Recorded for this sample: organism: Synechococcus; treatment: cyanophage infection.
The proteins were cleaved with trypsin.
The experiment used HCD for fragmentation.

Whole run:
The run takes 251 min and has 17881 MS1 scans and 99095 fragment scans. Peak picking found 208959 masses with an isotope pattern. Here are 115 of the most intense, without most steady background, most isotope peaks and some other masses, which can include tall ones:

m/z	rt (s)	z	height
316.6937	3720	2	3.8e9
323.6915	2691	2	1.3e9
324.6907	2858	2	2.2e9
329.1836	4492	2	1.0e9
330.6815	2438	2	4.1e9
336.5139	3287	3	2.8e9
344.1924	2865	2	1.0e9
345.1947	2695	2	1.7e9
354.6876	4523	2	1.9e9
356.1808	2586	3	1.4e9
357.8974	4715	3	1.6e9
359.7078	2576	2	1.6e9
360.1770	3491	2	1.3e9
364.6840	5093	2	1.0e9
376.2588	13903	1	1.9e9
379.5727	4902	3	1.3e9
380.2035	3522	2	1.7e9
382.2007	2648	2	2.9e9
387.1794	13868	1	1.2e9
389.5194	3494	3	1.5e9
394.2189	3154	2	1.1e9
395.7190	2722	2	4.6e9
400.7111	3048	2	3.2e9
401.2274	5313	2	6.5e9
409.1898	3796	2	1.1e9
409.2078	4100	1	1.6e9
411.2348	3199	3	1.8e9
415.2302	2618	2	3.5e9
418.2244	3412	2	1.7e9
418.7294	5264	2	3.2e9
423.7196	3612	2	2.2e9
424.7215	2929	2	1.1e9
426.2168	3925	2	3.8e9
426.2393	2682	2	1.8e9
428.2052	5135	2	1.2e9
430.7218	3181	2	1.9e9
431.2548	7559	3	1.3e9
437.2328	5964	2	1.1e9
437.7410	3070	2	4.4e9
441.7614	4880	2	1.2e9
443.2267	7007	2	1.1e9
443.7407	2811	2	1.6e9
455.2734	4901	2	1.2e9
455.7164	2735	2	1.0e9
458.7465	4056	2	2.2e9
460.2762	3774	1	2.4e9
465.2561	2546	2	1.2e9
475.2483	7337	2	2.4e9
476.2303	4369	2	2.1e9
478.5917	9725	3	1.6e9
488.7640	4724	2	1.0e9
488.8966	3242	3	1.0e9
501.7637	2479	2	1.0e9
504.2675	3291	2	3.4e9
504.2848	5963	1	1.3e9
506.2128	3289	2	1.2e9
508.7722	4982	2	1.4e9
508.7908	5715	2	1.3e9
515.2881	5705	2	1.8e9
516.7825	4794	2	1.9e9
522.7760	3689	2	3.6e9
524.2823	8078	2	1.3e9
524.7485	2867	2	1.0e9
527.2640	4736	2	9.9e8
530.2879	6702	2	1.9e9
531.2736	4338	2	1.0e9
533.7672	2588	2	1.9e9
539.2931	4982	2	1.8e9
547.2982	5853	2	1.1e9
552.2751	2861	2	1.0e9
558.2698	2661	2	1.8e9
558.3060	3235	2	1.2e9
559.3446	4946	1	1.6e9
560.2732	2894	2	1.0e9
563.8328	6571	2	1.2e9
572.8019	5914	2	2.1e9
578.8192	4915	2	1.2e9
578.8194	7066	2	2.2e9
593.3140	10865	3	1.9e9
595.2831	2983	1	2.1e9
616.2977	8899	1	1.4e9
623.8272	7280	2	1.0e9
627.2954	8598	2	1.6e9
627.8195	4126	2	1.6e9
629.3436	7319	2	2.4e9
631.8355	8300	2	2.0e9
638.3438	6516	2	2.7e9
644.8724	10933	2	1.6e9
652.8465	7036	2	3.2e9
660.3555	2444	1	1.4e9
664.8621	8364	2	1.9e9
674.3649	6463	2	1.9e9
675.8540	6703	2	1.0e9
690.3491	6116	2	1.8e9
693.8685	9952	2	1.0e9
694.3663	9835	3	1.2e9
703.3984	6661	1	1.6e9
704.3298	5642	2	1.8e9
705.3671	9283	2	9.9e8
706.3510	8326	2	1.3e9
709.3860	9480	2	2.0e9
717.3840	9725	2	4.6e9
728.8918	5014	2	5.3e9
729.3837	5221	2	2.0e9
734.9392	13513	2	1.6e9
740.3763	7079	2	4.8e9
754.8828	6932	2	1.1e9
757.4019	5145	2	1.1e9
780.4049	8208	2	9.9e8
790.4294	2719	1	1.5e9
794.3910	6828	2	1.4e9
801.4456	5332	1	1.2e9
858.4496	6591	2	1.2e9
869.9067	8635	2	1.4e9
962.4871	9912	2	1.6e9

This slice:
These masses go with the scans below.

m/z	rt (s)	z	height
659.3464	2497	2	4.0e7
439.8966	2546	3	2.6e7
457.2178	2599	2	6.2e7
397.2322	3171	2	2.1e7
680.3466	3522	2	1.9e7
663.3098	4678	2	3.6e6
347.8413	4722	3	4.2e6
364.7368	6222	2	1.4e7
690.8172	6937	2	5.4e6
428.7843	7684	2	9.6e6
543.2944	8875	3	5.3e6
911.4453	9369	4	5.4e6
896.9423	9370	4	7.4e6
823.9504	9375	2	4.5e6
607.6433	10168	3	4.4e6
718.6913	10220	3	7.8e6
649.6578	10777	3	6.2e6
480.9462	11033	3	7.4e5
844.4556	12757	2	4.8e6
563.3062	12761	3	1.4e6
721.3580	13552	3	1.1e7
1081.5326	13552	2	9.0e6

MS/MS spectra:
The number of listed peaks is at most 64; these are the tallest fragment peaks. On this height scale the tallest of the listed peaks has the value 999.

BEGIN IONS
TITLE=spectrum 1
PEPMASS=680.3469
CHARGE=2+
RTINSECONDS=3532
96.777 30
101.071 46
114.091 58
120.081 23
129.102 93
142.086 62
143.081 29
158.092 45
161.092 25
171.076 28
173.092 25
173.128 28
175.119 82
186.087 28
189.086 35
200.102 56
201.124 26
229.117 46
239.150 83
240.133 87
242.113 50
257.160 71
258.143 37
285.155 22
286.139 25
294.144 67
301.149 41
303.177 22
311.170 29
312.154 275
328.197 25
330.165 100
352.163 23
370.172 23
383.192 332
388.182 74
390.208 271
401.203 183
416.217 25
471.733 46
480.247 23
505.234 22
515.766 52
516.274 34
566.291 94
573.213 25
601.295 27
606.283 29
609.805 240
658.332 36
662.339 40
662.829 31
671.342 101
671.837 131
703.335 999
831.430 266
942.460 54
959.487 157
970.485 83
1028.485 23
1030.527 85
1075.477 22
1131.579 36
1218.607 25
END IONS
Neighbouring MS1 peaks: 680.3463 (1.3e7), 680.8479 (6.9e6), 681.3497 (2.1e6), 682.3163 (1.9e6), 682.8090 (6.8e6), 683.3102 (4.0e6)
Proposed sequence: (ac)-VSTAQKPTDSQR, 99%
Labelled peaks: [(703.335, "y6"), (383.192, "b4-18"), (312.154, "b3-18"), (390.208, "y3"), (831.430, "y7"), (609.805, "y11^2+"), (401.203, "b4"), (959.487, "y8"), (671.837, "precursor-17^2+"), (671.342, "precursor-18^2+"), (330.165, "b3"), (566.291, "y10^2+"), (1030.527, "y9"), (970.485, "b9"), (175.119, "y1"), (388.182, "internal-STAQ"), (257.160, "internal-QK"), (142.086, "b1"), (114.091, "a1"), (200.102, "internal-AQ"), (942.460, "y8-17"), (515.766, "y9^2+"), (101.071, "imm(Q)"), (471.733, "y8-17^2+"), (229.117, "b2"), (158.092, "y1-17"), (301.149, "internal-TAQ"), (1131.579, "y10"), (189.086, "internal-ST"), (606.283, "y5"), (171.076, "internal-ST-18"), (601.295, "y11-17^2+"), (201.124, "a2"), (1218.607, "y11"), (161.092, "internal-ST-28"), (328.197, "internal-AQK"), (173.092, "internal-TA"), (416.217, "y7^2+"), (480.247, "y8^2+"), (303.177, "y2"), (505.234, "y4")]

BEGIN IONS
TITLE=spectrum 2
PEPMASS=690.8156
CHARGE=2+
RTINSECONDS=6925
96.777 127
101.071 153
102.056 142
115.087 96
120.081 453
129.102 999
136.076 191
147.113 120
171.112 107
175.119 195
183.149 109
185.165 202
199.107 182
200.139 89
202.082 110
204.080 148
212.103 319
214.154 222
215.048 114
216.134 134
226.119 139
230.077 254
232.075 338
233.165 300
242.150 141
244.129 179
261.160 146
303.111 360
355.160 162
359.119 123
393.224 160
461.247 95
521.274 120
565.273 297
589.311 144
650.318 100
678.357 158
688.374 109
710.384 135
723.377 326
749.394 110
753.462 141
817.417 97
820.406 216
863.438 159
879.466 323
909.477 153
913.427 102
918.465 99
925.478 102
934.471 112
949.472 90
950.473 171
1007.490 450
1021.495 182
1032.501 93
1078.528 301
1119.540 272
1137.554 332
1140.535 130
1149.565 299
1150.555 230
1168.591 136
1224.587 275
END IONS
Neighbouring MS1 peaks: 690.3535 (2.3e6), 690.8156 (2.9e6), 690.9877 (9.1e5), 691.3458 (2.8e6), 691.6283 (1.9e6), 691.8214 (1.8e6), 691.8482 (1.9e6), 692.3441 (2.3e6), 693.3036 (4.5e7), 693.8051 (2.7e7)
Proposed sequence: AC(cam)AAGSNAIGDAFR, 90%
Labelled peaks: [(120.081, "imm(F)"), (1007.490, "y10"), (303.111, "b3"), (232.075, "b2"), (1078.528, "y11"), (1149.565, "y12"), (565.273, "y5"), (175.119, "y1"), (950.473, "y9"), (393.224, "y3"), (863.438, "y8"), (678.357, "y6"), (204.080, "a2"), (242.150, "internal-AIG"), (749.394, "y7")]

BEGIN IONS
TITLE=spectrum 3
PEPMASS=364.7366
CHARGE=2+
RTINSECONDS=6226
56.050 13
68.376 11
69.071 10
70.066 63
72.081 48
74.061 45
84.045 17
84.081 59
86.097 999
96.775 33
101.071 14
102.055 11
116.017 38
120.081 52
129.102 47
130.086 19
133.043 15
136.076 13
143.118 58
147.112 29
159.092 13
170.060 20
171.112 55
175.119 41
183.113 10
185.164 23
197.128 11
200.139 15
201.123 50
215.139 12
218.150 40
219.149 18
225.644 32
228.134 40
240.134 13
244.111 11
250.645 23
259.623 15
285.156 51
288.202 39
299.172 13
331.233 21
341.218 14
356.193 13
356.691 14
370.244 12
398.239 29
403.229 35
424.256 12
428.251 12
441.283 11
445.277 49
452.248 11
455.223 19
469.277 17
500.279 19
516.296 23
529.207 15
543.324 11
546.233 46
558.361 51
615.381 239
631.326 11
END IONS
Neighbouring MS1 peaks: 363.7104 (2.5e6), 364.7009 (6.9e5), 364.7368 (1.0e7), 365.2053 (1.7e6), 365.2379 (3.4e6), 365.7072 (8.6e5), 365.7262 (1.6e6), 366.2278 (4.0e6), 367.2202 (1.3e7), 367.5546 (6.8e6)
Proposed sequence: LGINLAK, 98%
Labelled peaks: [(86.097, "imm(L/I)"), (615.381, "y6"), (84.081, "imm(K-17)"), (143.118, "a2"), (171.112, "b2"), (558.361, "y5"), (285.156, "internal-GIN"), (201.123, "y2-17"), (445.277, "y4"), (129.102, "y1-18"), (218.150, "y2"), (228.134, "internal-IN"), (398.239, "b4"), (147.112, "y1"), (331.233, "y3"), (130.086, "y1-17"), (200.139, "y2-18"), (341.218, "internal-INL"), (299.172, "internal-NLA"), (370.244, "a4"), (428.251, "y4-17")]

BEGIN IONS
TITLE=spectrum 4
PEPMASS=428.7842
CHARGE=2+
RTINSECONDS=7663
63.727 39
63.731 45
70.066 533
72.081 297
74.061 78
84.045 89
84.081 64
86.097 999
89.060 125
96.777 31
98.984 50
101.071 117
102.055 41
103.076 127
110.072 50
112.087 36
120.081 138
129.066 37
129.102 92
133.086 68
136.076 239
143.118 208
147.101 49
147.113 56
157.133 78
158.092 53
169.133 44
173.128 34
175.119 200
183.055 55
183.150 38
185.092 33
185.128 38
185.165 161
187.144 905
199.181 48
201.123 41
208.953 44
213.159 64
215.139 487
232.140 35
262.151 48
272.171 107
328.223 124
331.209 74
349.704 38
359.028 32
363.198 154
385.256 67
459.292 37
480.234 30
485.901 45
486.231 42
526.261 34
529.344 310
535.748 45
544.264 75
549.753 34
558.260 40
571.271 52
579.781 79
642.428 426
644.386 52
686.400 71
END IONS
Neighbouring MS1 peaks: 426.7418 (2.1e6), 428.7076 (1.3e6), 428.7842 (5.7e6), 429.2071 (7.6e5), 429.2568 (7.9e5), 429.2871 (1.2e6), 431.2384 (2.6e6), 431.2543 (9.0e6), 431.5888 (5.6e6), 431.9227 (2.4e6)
Proposed sequence: TLLVVVGR, 95%
Labelled peaks: [(86.097, "imm(L/I)"), (187.144, "a2"), (215.139, "b2"), (642.428, "y6"), (529.344, "y5"), (72.081, "imm(V)"), (175.119, "y1"), (185.165, "internal-LV-28"), (328.223, "b3"), (74.061, "a1"), (331.209, "y3"), (213.159, "internal-LV"), (158.092, "y1-17"), (112.087, "imm(R-17)"), (232.140, "y2")]

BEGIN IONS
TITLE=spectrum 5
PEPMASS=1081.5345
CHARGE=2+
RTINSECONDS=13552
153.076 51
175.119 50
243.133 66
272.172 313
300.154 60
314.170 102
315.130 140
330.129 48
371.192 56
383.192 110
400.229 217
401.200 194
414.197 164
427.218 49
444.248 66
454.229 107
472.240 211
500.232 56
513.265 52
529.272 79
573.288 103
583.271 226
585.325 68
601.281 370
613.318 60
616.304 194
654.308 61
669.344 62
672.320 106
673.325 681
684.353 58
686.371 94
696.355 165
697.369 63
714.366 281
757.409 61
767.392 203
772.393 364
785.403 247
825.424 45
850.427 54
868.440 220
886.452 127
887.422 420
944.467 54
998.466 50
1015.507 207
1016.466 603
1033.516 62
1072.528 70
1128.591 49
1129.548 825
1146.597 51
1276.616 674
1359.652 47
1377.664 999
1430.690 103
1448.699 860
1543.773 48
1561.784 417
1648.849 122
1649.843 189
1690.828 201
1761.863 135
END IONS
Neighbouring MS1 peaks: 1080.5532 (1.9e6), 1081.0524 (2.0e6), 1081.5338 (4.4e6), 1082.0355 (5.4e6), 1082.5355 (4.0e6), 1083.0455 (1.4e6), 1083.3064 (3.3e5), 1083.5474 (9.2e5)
Proposed sequence: TGLEAELATFLEDVGSEQPR, 99%
Labelled peaks: [(1377.664, "y12"), (1448.699, "y13"), (1129.548, "y10"), (673.325, "y6"), (1276.616, "y11"), (1016.466, "y9"), (887.422, "y8"), (1561.784, "y14"), (601.281, "b6"), (772.393, "y7"), (272.172, "y2"), (714.366, "b7"), (785.403, "b8"), (583.271, "b6-18"), (868.440, "b9-18"), (400.229, "y3"), (472.240, "b5"), (1015.507, "b10-18"), (767.392, "b8-18"), (1690.828, "y15"), (401.200, "b4"), (616.304, "y5"), (696.355, "b7-18"), (1761.863, "y16"), (886.452, "b9"), (383.192, "b4-18"), (454.229, "b5-18"), (573.288, "a6"), (1430.690, "y13-18"), (314.170, "internal-LEA"), (686.371, "a7"), (529.272, "y4"), (1072.528, "precursor-18^2+"), (444.248, "a5"), (243.133, "internal-LE"), (1033.516, "b10"), (757.409, "a8"), (300.154, "internal-GLE"), (371.192, "internal-GLEA"), (1146.597, "b11"), (175.119, "y1"), (1128.591, "b11-18"), (1543.773, "y14-18"), (330.129, "internal-EAE"), (1359.652, "y12-18")]

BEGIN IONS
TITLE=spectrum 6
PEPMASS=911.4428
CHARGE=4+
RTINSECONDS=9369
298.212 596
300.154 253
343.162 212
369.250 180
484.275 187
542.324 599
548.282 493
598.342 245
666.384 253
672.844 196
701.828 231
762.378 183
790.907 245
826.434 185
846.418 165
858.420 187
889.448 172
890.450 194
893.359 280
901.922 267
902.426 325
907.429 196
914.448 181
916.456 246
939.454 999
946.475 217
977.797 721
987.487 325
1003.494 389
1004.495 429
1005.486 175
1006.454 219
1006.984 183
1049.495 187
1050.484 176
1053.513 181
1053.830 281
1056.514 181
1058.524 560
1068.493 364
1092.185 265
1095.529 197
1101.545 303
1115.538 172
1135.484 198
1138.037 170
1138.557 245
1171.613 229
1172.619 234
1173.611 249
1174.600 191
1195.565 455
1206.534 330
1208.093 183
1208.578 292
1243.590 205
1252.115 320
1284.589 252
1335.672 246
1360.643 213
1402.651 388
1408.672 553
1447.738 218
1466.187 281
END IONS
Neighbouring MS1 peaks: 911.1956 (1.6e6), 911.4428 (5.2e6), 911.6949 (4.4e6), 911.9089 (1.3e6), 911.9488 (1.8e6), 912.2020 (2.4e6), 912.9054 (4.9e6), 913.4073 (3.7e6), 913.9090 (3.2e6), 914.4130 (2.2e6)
Proposed sequence: LALADGGIDPSEIDYVNAHGTSTPANDK(cm)NETSAIK, 30%
Labelled peaks: [(298.212, "b3"), (1053.830, "y30^3+"), (1092.185, "y31^3+"), (1138.557, "y21^2+"), (1360.643, "y25^2+"), (1243.590, "y23-18^2+"), (907.429, "y25^3+"), (484.275, "b5"), (826.434, "b9"), (369.250, "b4"), (846.418, "y16^2+")]

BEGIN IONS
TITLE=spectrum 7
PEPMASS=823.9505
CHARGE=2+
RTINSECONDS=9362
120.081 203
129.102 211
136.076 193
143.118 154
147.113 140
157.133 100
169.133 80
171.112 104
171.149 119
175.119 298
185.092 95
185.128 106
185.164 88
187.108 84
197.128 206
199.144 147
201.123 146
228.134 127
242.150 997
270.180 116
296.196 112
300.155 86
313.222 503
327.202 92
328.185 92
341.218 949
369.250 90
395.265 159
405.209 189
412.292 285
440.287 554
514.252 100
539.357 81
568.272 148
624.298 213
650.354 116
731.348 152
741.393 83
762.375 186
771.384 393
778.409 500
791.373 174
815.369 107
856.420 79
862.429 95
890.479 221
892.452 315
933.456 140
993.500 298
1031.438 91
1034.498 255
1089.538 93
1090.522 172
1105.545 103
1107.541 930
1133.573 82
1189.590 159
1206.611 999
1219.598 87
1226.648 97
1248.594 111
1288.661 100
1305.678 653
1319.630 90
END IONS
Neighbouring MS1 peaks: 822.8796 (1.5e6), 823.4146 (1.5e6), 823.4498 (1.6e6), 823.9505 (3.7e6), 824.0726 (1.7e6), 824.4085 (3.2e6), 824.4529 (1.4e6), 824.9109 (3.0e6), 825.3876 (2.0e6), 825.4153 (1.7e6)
Proposed sequence: AGLVVVNTNPLYTER as its M+1 isotope, 99%
Labelled peaks: [(1206.611, "y10"), (242.150, "b3"), (341.218, "b4"), (1107.541, "y9"), (1305.678, "y11"), (440.287, "b5"), (313.222, "a4"), (778.409, "y6"), (892.452, "y7"), (175.119, "y1"), (993.500, "y8"), (412.292, "a5"), (136.076, "imm(Y)"), (405.209, "y3"), (1090.522, "y9-17"), (1189.590, "y10-17"), (143.118, "internal-GL-28"), (568.272, "y4"), (199.144, "internal-VV"), (171.149, "internal-VV-28"), (270.180, "internal-GLV"), (171.112, "internal-GL"), (1288.661, "y11-17"), (1089.538, "y9-18"), (369.250, "internal-GLVV"), (539.357, "b6")]

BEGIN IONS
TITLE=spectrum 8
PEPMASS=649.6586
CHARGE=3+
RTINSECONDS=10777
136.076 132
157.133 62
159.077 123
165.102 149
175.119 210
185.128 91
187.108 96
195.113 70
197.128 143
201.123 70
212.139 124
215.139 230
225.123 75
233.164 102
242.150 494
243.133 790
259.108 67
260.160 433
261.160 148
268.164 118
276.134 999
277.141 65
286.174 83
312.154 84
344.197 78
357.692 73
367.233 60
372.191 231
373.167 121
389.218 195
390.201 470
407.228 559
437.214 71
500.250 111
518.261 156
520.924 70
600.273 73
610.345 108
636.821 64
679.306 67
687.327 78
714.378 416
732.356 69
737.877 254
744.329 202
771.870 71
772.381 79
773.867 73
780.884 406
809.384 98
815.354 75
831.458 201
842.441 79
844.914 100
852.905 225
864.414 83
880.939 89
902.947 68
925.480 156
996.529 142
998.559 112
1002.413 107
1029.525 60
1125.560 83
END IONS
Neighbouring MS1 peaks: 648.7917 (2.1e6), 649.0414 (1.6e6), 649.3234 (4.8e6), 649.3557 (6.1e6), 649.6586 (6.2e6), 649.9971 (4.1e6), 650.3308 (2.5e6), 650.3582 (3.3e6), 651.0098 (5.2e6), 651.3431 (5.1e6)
Proposed sequence: TGVDVTTFEASVEGHLQR as its M+1 isotope, 90%
Labelled peaks: [(737.877, "y13^2+"), (175.119, "y1"), (925.480, "y8"), (996.529, "y9"), (159.077, "b2"), (373.167, "b4"), (610.345, "y5"), (844.914, "y15^2+"), (1125.560, "y10"), (636.821, "y11^2+")]

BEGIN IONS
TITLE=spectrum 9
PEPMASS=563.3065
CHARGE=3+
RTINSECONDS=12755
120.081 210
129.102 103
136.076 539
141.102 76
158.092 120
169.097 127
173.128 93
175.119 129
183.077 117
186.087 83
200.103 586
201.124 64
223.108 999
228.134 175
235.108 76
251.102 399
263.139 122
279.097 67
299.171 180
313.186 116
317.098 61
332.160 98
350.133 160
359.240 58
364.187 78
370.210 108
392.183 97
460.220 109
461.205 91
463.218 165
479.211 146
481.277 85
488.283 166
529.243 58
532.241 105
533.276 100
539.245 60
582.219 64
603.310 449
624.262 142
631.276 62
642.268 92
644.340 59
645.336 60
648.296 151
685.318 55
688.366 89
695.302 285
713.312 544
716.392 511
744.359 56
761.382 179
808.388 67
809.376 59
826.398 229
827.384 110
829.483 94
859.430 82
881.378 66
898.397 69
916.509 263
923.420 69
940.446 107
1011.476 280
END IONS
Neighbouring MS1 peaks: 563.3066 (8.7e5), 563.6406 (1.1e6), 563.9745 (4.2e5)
Proposed sequence: AQIPAYQSLIDEALR, 99%
Labelled peaks: [(200.103, "b2"), (136.076, "imm(Y)"), (716.392, "y6"), (603.310, "y5"), (916.509, "y8"), (488.283, "y4"), (175.119, "y1"), (158.092, "y1-17"), (183.077, "b2-17"), (313.186, "b3"), (460.220, "internal-PAYQ"), (332.160, "internal-PAY"), (829.483, "y7"), (688.366, "y12^2+"), (481.277, "b5"), (859.430, "b8"), (644.340, "b6"), (359.240, "y3")]

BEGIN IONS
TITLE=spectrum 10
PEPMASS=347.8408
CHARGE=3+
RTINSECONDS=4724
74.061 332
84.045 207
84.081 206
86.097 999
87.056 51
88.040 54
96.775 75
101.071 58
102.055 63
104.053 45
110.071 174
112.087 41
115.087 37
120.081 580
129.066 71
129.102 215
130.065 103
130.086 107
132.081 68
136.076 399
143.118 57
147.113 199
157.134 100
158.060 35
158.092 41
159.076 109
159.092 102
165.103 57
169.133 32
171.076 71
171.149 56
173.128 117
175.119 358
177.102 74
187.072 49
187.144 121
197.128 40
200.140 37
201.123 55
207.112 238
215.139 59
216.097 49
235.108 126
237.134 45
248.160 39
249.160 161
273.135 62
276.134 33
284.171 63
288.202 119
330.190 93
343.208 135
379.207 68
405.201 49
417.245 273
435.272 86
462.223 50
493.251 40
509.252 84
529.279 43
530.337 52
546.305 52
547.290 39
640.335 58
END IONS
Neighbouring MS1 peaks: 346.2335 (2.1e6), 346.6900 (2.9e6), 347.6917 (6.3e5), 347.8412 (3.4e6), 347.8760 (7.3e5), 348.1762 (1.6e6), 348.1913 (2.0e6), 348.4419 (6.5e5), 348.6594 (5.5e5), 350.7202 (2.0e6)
Proposed sequence: TNWDQLHK, 95%
Labelled peaks: [(86.097, "imm(L/I)"), (74.061, "y1^2+"), (129.102, "y1-18"), (84.045, "imm(Q-17)"), (84.081, "imm(K-17)"), (147.113, "y1"), (110.071, "imm(H)"), (130.086, "y1-17"), (159.092, "imm(W)"), (379.207, "internal-QLH"), (284.171, "y2"), (101.071, "imm(Q)"), (640.335, "y5"), (88.040, "imm(D)"), (87.056, "imm(N)"), (462.223, "y7-17^2+"), (405.201, "y6-17^2+"), (216.097, "b2")]

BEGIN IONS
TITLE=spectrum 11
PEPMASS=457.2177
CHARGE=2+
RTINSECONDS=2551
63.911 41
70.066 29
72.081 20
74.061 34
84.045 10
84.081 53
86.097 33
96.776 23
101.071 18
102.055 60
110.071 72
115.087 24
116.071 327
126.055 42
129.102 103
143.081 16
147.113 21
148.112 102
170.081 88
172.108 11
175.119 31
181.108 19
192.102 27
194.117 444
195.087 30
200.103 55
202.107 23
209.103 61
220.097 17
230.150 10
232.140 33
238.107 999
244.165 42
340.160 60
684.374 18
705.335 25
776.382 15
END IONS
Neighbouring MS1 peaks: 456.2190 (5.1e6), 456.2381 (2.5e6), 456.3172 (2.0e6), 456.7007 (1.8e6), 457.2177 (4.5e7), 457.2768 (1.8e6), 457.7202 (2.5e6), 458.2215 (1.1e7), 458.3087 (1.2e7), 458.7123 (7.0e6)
Proposed sequence: HANDMLGR, 70%
Labelled peaks: [(110.071, "imm(H)"), (209.103, "b2"), (232.140, "y2"), (86.097, "imm(L/I)"), (175.119, "y1"), (705.335, "y6"), (181.108, "a2")]

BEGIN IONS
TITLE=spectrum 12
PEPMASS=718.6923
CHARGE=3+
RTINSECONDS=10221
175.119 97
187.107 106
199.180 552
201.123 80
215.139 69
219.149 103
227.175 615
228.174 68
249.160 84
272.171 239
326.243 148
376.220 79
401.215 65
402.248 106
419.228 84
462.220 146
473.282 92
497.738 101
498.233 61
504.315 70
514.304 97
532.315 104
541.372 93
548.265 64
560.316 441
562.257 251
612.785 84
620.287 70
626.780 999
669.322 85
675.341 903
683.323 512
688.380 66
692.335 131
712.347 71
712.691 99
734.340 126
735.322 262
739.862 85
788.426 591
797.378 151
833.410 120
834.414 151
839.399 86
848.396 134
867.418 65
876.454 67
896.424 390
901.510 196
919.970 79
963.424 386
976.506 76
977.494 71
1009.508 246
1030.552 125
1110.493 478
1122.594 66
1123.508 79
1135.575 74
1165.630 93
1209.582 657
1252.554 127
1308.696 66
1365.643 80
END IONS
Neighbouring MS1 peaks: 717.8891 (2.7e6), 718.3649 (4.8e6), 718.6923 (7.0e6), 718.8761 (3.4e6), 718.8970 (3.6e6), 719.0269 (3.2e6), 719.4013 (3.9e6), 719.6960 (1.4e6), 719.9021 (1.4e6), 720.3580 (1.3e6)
Proposed sequence: AGADSHRIDAEELLDSAINR as its M+1 isotope, 99%
Labelled peaks: [(626.780, "b12^2+"), (675.341, "y6"), (227.175, "internal-LL"), (788.426, "y7"), (199.180, "internal-LL-28"), (683.323, "b13^2+"), (560.316, "y5"), (562.257, "b11^2+"), (901.510, "y8"), (797.378, "b15^2+"), (462.220, "b9^2+"), (1252.554, "b12"), (1030.552, "y9"), (402.248, "y3"), (497.738, "b10^2+"), (175.119, "y1"), (473.282, "y4"), (739.862, "b14^2+"), (1365.643, "b13"), (1123.508, "b11"), (919.970, "y16^2+"), (712.347, "precursor-18^3+"), (876.454, "y15^2+")]

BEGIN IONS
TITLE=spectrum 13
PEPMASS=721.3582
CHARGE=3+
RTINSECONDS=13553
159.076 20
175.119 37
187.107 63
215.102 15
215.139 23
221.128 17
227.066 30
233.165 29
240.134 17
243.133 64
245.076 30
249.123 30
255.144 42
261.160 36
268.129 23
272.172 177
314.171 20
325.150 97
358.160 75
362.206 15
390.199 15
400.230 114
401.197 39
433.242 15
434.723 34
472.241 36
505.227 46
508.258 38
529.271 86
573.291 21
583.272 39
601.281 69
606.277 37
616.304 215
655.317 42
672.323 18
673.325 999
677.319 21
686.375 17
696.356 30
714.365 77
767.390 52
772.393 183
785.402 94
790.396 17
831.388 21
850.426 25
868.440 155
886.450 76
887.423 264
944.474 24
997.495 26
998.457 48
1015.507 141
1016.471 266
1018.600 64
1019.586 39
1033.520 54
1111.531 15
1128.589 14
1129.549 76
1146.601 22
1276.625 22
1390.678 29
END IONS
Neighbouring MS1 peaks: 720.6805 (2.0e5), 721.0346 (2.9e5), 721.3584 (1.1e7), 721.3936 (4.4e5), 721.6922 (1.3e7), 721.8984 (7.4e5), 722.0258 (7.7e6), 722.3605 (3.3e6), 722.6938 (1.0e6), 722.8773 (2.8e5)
The same neutral mass as scan 5, at another charge and at about the same time. The peaks in common include scan 5's y4, y5, y6, y7, y8, y9, y10 and y11.
Proposed sequence: TGLEAELATFLEDVGSEQPR, 99%
Labelled peaks: [(673.325, "y6"), (1016.471, "y9"), (887.423, "y8"), (616.304, "y5"), (772.393, "y7"), (272.172, "y2"), (868.440, "b9-18"), (1015.507, "b10-18"), (400.230, "y3"), (785.402, "b8"), (529.271, "y4"), (714.365, "b7"), (886.450, "b9"), (1129.549, "y10"), (358.160, "internal-LED"), (601.281, "b6"), (243.133, "internal-LE"), (187.107, "internal-DV-28"), (1033.520, "b10"), (767.390, "b8-18"), (998.457, "y9-18"), (505.227, "internal-FLED"), (655.317, "y6-18"), (255.144, "y2-17"), (583.272, "b6-18"), (175.119, "y1"), (472.241, "b5"), (261.160, "internal-FL"), (245.076, "internal-ED"), (696.356, "b7-18"), (249.123, "internal-TF"), (227.066, "internal-ED-18"), (1390.678, "b13"), (233.165, "internal-FL-28"), (215.139, "internal-LE-28"), (1276.625, "y11"), (1146.601, "b11"), (573.291, "a6"), (314.171, "internal-LEA"), (159.076, "b2"), (686.375, "a7"), (221.128, "internal-TF-28"), (433.242, "internal-LATF"), (215.102, "internal-DV"), (390.199, "internal-FLE"), (362.206, "internal-TFL"), (1111.531, "y10-18"), (1128.589, "b11-18")]

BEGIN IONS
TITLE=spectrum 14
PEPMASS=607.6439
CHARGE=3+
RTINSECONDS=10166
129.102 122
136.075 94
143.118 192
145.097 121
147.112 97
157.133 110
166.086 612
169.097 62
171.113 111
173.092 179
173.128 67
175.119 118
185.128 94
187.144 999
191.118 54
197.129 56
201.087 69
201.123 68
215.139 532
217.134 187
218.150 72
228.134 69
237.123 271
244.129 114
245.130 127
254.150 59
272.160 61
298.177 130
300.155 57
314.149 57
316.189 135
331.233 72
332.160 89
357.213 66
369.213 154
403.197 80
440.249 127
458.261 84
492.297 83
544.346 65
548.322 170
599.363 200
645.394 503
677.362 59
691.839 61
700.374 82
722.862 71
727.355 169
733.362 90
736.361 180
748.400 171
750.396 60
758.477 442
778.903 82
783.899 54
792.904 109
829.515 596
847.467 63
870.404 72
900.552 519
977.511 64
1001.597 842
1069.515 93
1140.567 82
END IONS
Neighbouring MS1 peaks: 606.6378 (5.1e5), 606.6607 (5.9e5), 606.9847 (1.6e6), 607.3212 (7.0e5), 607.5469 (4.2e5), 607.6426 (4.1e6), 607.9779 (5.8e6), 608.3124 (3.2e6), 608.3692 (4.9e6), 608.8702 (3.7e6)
Proposed sequence: EAVRPSDDKAPFSALAF, 90%
Labelled peaks: [(166.086, "y1"), (237.123, "y2"), (736.361, "b14^2+"), (173.092, "a2"), (727.355, "b14-18^2+"), (792.904, "b15^2+"), (201.087, "b2"), (272.160, "a3"), (691.839, "b13-18^2+"), (300.155, "b3"), (783.899, "b15-18^2+")]

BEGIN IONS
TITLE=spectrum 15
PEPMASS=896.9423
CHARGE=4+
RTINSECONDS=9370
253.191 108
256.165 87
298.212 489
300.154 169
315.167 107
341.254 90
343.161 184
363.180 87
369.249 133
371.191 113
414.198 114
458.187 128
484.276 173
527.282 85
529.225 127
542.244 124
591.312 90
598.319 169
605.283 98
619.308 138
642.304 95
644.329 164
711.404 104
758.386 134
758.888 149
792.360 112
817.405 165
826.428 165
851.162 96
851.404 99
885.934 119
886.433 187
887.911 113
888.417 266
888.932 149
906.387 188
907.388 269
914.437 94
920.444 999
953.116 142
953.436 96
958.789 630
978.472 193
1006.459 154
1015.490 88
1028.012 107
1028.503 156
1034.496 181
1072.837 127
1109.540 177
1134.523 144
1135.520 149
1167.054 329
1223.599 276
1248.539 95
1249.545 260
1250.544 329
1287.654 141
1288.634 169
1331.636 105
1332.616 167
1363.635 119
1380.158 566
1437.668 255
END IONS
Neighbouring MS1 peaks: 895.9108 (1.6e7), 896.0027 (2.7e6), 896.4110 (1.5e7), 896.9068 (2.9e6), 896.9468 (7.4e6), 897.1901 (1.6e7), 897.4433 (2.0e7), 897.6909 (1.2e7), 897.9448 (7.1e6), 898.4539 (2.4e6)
Proposed sequence: LALADGGIDPSEIDYVNAHGTSTPANDKNETSAIK, 90%
Labelled peaks: [(920.444, "y26^3+"), (958.789, "y27^3+"), (1380.158, "y26^2+"), (298.212, "b3"), (1167.054, "y22^2+"), (1223.599, "y23^2+"), (1437.668, "y27^2+"), (978.472, "y19^2+"), (886.433, "y17^2+ isotope"), (343.161, "internal-DGGI"), (1034.496, "y30^3+"), (1109.540, "y21^2+"), (484.276, "b5"), (598.319, "b7"), (300.154, "internal-LAD"), (817.405, "y16^2+"), (826.428, "b9"), (644.329, "y12^2+"), (1287.654, "y12"), (369.249, "b4"), (1072.837, "y31^3+"), (542.244, "internal-PSEID"), (885.934, "y17^2+"), (371.191, "internal-ALAD"), (1028.012, "y20^2+"), (1331.636, "y25^2+"), (711.404, "b8"), (341.254, "a4"), (1015.490, "y29^3+"), (256.165, "internal-ALA")]
Likely co-fragmented peptide: VNDTLDQVDWNQMGR [z=2] - y3 363.180, y5 605.283, y7 906.387, y10 1248.539

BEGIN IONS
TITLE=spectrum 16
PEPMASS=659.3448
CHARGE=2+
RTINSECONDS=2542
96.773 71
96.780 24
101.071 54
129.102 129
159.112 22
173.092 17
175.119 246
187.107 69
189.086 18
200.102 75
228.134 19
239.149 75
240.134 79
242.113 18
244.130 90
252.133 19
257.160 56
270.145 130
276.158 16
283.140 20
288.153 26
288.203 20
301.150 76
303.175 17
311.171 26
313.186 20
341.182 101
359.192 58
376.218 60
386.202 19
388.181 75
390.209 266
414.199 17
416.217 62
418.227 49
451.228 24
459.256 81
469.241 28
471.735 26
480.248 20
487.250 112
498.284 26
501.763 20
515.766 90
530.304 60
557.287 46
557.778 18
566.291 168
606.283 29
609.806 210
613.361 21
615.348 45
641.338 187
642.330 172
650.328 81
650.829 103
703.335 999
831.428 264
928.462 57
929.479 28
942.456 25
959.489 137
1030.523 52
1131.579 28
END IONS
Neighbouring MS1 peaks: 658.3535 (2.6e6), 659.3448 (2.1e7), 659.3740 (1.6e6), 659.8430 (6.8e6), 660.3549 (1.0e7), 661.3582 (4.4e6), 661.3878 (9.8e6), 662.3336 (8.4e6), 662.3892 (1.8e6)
Compared with scan 1, this peptide measures about 42.00 Da lighter. Shared peaks include scan 1's y7^2+, y8, y8^2+, y9, y9^2+, y10, y10^2+ and y11^2+. Shifted by that mass: that scan's b2 to 187.107, b3 to 288.153, b4 to 359.192, b9 to 928.462.
Proposed sequence: VSTAQKPTDSQR, 90%
Labelled peaks: [(703.335, "y6"), (390.209, "y3"), (831.428, "y7"), (175.119, "y1"), (609.806, "y11^2+"), (566.291, "y10^2+"), (959.489, "y8"), (270.145, "b3-18"), (487.250, "b5"), (650.829, "precursor-17^2+"), (341.182, "b4-18"), (515.766, "y9^2+"), (459.256, "a5"), (650.328, "precursor-18^2+"), (301.150, "internal-TAQ"), (200.102, "internal-AQ"), (388.181, "internal-STAQ"), (187.107, "b2"), (416.217, "y7^2+"), (359.192, "b4"), (928.462, "b9"), (257.160, "internal-QK"), (101.071, "imm(Q)"), (1030.523, "y9"), (557.287, "y10-18^2+"), (615.348, "b6"), (606.283, "y5"), (1131.579, "y10"), (469.241, "b5-18"), (288.153, "b3"), (471.735, "y8-17^2+"), (942.456, "y8-17"), (159.112, "a2"), (283.140, "internal-TAQ-18"), (480.248, "y8^2+"), (189.086, "internal-ST"), (557.778, "y10-17^2+"), (173.092, "internal-TA"), (303.175, "y2")]

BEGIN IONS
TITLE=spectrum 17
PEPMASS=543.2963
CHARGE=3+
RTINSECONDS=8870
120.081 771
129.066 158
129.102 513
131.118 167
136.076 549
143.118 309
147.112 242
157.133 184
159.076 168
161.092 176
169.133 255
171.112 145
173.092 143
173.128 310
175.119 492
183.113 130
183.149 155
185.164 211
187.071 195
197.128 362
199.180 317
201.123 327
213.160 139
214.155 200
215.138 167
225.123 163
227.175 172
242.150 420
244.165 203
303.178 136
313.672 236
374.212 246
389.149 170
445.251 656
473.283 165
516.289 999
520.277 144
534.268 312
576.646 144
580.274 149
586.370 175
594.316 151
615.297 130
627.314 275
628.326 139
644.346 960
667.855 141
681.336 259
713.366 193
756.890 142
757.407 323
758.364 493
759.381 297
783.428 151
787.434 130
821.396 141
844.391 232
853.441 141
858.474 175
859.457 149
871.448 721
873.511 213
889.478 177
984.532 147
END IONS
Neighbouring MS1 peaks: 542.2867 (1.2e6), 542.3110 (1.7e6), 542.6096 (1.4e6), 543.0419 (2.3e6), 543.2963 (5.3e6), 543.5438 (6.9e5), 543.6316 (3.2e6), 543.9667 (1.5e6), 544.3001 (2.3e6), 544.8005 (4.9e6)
Proposed sequence: GGLSKADELLQAAAQR, 99%
Labelled peaks: [(516.289, "y5"), (644.346, "y6"), (871.448, "b9"), (445.251, "y4"), (758.364, "b8"), (175.119, "y1"), (757.407, "y14^2+"), (627.314, "y6-17"), (374.212, "y3"), (984.532, "b10"), (853.441, "b9-18"), (303.178, "y2")]

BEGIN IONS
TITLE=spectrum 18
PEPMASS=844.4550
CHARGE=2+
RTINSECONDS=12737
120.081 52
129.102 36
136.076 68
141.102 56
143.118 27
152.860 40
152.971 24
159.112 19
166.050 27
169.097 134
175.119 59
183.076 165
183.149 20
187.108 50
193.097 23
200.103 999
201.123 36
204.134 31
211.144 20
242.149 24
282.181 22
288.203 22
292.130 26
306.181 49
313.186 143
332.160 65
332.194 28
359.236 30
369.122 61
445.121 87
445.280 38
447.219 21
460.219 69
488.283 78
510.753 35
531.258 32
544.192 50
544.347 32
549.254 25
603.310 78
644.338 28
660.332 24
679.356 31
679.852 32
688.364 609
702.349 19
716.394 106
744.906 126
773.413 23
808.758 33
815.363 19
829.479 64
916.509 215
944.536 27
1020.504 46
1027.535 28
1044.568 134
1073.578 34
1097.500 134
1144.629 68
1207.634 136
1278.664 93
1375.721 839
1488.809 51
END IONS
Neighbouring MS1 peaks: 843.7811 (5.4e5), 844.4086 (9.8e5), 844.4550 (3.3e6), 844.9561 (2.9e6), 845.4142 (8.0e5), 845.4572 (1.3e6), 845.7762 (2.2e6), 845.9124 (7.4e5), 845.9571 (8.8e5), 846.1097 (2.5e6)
The same neutral mass as scan 9, in a different charge state and at about the same time. The peaks in common include that scan's y1, y3, y4, y5, y6, y7, y8 and y12^2+.
Proposed sequence: AQIPAYQSLIDEALR, 99%
Labelled peaks: [(200.103, "b2"), (1375.721, "y12"), (688.364, "y12^2+"), (916.509, "y8"), (183.076, "b2-17"), (313.186, "b3"), (1207.634, "y10"), (169.097, "internal-PA"), (1044.568, "y9"), (744.906, "y13^2+"), (716.394, "y6"), (1278.664, "y11"), (488.283, "y4"), (603.310, "y5"), (460.219, "internal-PAYQ"), (136.076, "imm(Y)"), (332.160, "internal-PAY"), (829.479, "y7"), (175.119, "y1"), (141.102, "internal-PA-28"), (1488.809, "y13"), (201.123, "internal-SL"), (679.852, "y12-17^2+"), (679.356, "y12-18^2+"), (359.236, "y3"), (644.338, "b6"), (1027.535, "y9-17"), (292.130, "internal-YQ"), (242.149, "internal-QI"), (660.332, "internal-PAYQSL"), (282.181, "internal-IPA"), (288.203, "y2"), (183.149, "internal-IP-28"), (211.144, "internal-IP")]

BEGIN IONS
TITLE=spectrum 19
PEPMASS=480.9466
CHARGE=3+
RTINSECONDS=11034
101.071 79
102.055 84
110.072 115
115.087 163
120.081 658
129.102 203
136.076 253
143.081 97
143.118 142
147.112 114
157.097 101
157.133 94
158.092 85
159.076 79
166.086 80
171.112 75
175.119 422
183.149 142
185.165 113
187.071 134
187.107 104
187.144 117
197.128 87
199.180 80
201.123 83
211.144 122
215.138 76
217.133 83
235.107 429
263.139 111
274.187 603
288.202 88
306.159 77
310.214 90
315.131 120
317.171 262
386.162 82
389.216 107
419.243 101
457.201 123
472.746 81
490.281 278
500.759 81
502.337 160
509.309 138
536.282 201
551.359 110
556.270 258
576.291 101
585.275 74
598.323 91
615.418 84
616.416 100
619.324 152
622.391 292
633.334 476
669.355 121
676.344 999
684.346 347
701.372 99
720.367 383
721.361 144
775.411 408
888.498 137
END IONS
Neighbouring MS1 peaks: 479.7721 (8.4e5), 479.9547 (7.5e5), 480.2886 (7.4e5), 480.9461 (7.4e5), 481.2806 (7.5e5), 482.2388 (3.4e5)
Proposed sequence: IPLVQAVSPFDVR, 99%
Labelled peaks: [(120.081, "imm(F)"), (274.187, "y2"), (633.334, "y5"), (175.119, "y1"), (720.367, "y6"), (622.391, "b6"), (317.171, "y5^2+"), (536.282, "y4"), (183.149, "a2"), (509.309, "internal-PLVQA"), (211.144, "b2"), (551.359, "b5"), (389.216, "y3"), (310.214, "internal-PLV"), (158.092, "y1-17"), (500.759, "y9-18^2+"), (101.071, "imm(Q)")]
Likely co-fragmented peptide: AAGADAVLVGEALMR [z=3] - b2 143.081, y2 306.159, y3 419.243, b6 457.201, y4 490.281, b7 556.270, y5 619.324, b8 669.355, y6 676.344, y7 775.411, y8 888.498

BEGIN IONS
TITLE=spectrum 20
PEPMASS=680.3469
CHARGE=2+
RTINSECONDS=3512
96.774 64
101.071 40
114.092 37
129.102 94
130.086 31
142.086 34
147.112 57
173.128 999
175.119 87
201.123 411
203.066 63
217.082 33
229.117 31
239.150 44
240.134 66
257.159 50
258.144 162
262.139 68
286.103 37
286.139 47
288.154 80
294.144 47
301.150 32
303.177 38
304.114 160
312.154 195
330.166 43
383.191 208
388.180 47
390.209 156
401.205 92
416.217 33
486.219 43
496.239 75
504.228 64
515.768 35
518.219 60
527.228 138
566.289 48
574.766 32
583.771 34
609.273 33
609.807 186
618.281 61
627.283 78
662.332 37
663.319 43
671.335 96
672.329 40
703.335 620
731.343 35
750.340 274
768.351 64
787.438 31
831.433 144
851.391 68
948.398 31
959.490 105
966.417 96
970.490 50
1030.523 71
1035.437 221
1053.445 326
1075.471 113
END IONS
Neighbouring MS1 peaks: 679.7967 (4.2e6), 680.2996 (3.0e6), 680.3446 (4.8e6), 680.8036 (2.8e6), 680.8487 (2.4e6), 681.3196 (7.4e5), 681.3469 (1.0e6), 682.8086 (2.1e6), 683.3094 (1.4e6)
Same precursor as scan 1 and at about the same time. Shared peaks include that scan's y6, y7, y7^2+, y8, y9, y9^2+, y10^2+ and y11^2+.
Proposed sequence: (ac)-VSTAQKPTDSQR, 99%
Labelled peaks: [(703.335, "y6"), (201.123, "a2"), (383.191, "b4-18"), (312.154, "b3-18"), (609.807, "y11^2+"), (304.114, "internal-TDS"), (390.209, "y3"), (831.433, "y7"), (959.490, "y8"), (671.335, "precursor-18^2+"), (401.205, "b4"), (175.119, "y1"), (1030.523, "y9"), (970.490, "b9"), (566.289, "y10^2+"), (388.180, "internal-STAQ"), (330.166, "b3"), (101.071, "imm(Q)"), (303.177, "y2"), (114.092, "a1"), (286.103, "internal-TDS-18"), (515.768, "y9^2+"), (142.086, "b1"), (416.217, "y7^2+"), (301.150, "internal-TAQ"), (229.117, "b2")]

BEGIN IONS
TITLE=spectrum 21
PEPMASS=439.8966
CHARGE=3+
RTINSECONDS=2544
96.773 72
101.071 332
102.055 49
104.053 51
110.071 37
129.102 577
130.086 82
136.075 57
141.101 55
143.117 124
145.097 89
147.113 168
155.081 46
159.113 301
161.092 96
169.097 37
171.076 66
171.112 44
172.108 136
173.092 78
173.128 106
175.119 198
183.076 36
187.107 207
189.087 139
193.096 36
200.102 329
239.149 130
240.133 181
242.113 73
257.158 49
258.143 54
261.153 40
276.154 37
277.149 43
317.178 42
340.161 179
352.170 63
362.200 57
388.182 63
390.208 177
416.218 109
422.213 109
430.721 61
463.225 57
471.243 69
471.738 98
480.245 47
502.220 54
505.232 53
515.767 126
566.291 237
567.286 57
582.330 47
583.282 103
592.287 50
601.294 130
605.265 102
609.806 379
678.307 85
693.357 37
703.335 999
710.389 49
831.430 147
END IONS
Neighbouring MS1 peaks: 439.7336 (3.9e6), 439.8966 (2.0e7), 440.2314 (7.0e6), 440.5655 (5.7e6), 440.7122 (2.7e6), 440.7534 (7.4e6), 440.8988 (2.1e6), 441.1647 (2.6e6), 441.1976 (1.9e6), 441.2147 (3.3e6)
Same neutral mass as scan 16, in a different charge state and at about the same time. The peaks in common include that scan's y3, y6, y7, y7^2+, y8^2+, y9^2+, y10^2+ and y11^2+.
Proposed sequence: VSTAQKPTDSQR, 99%
Labelled peaks: [(703.335, "y6"), (609.806, "y11^2+"), (101.071, "imm(Q)"), (200.102, "internal-AQ"), (159.113, "a2"), (566.291, "y10^2+"), (187.107, "b2"), (175.119, "y1"), (390.208, "y3"), (831.430, "y7"), (189.087, "internal-ST"), (172.108, "internal-AQ-28"), (601.294, "y11-17^2+"), (515.767, "y9^2+"), (416.218, "y7^2+"), (471.738, "y8-17^2+"), (161.092, "internal-ST-28"), (145.097, "internal-TA-28"), (173.092, "internal-TA"), (471.243, "y8-18^2+"), (171.076, "internal-ST-18"), (352.170, "y6^2+"), (388.182, "internal-STAQ"), (505.232, "y4"), (257.158, "internal-QK"), (480.245, "y8^2+"), (155.081, "internal-TA-18"), (169.097, "b2-18")]

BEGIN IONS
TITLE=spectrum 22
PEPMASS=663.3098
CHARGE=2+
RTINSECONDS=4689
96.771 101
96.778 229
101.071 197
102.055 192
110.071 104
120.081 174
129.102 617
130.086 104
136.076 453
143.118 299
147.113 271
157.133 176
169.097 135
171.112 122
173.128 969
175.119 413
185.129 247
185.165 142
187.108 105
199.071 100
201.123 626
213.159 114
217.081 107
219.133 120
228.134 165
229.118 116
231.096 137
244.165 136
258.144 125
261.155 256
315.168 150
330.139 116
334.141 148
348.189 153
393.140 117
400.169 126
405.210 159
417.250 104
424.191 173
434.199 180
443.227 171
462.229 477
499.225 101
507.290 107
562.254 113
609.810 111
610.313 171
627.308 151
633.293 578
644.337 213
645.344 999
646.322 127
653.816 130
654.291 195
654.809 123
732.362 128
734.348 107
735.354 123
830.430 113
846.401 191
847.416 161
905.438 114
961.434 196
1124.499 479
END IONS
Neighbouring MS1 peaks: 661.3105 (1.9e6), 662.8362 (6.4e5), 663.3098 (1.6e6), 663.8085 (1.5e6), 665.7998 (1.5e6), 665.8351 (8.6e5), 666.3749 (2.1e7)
Proposed sequence: TVYDNVAQGSDR as its M+1 isotope, 99%
Labelled peaks: [(173.128, "a2"), (201.123, "b2"), (633.293, "y6"), (1124.499, "y10"), (136.076, "imm(Y)"), (175.119, "y1"), (101.071, "imm(Q)"), (961.434, "y9"), (654.291, "precursor-17^2+"), (846.401, "y8"), (434.199, "y4"), (732.362, "y7"), (393.140, "internal-YDN"), (562.254, "y5")]

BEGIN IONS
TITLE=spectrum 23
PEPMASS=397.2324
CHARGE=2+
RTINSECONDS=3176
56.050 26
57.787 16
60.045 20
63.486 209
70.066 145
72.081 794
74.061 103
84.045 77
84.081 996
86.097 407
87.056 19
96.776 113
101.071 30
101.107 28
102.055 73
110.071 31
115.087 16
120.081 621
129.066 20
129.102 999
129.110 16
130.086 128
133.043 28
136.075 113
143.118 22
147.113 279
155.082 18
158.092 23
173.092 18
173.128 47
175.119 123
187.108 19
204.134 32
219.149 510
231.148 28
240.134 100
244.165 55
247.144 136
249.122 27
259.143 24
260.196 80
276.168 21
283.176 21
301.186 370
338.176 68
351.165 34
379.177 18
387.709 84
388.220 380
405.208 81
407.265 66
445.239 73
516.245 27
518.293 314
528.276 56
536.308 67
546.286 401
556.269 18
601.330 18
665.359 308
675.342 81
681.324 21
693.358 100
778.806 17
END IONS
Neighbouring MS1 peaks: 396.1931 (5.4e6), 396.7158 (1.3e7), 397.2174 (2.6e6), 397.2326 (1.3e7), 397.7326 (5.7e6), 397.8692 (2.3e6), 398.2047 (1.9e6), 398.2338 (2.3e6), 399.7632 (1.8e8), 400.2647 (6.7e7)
Proposed sequence: no reliable match

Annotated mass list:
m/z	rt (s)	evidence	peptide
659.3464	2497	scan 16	VSTAQKPTDSQR
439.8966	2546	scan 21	VSTAQKPTDSQR
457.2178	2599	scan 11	HANDMLGR (uncertain)
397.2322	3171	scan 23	not assigned
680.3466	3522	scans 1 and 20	(ac)-VSTAQKPTDSQR
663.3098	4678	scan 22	TVYDNVAQGSDR as its M+1 isotope
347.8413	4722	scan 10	TNWDQLHK
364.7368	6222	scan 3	LGINLAK
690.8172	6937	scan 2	AC(cam)AAGSNAIGDAFR
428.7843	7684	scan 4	TLLVVVGR
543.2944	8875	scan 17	GGLSKADELLQAAAQR
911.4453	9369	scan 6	LALADGGIDPSEIDYVNAHGTSTPANDK(cm)NETSAIK (only a guess)
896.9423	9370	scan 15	LALADGGIDPSEIDYVNAHGTSTPANDKNETSAIK
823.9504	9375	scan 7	AGLVVVNTNPLYTER as its M+1 isotope
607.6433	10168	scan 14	EAVRPSDDKAPFSALAF
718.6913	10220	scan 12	AGADSHRIDAEELLDSAINR as its M+1 isotope
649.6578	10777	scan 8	TGVDVTTFEASVEGHLQR as its M+1 isotope
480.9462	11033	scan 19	IPLVQAVSPFDVR
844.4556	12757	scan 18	AQIPAYQSLIDEALR
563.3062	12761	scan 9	AQIPAYQSLIDEALR
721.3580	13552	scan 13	TGLEAELATFLEDVGSEQPR
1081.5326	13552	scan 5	TGLEAELATFLEDVGSEQPR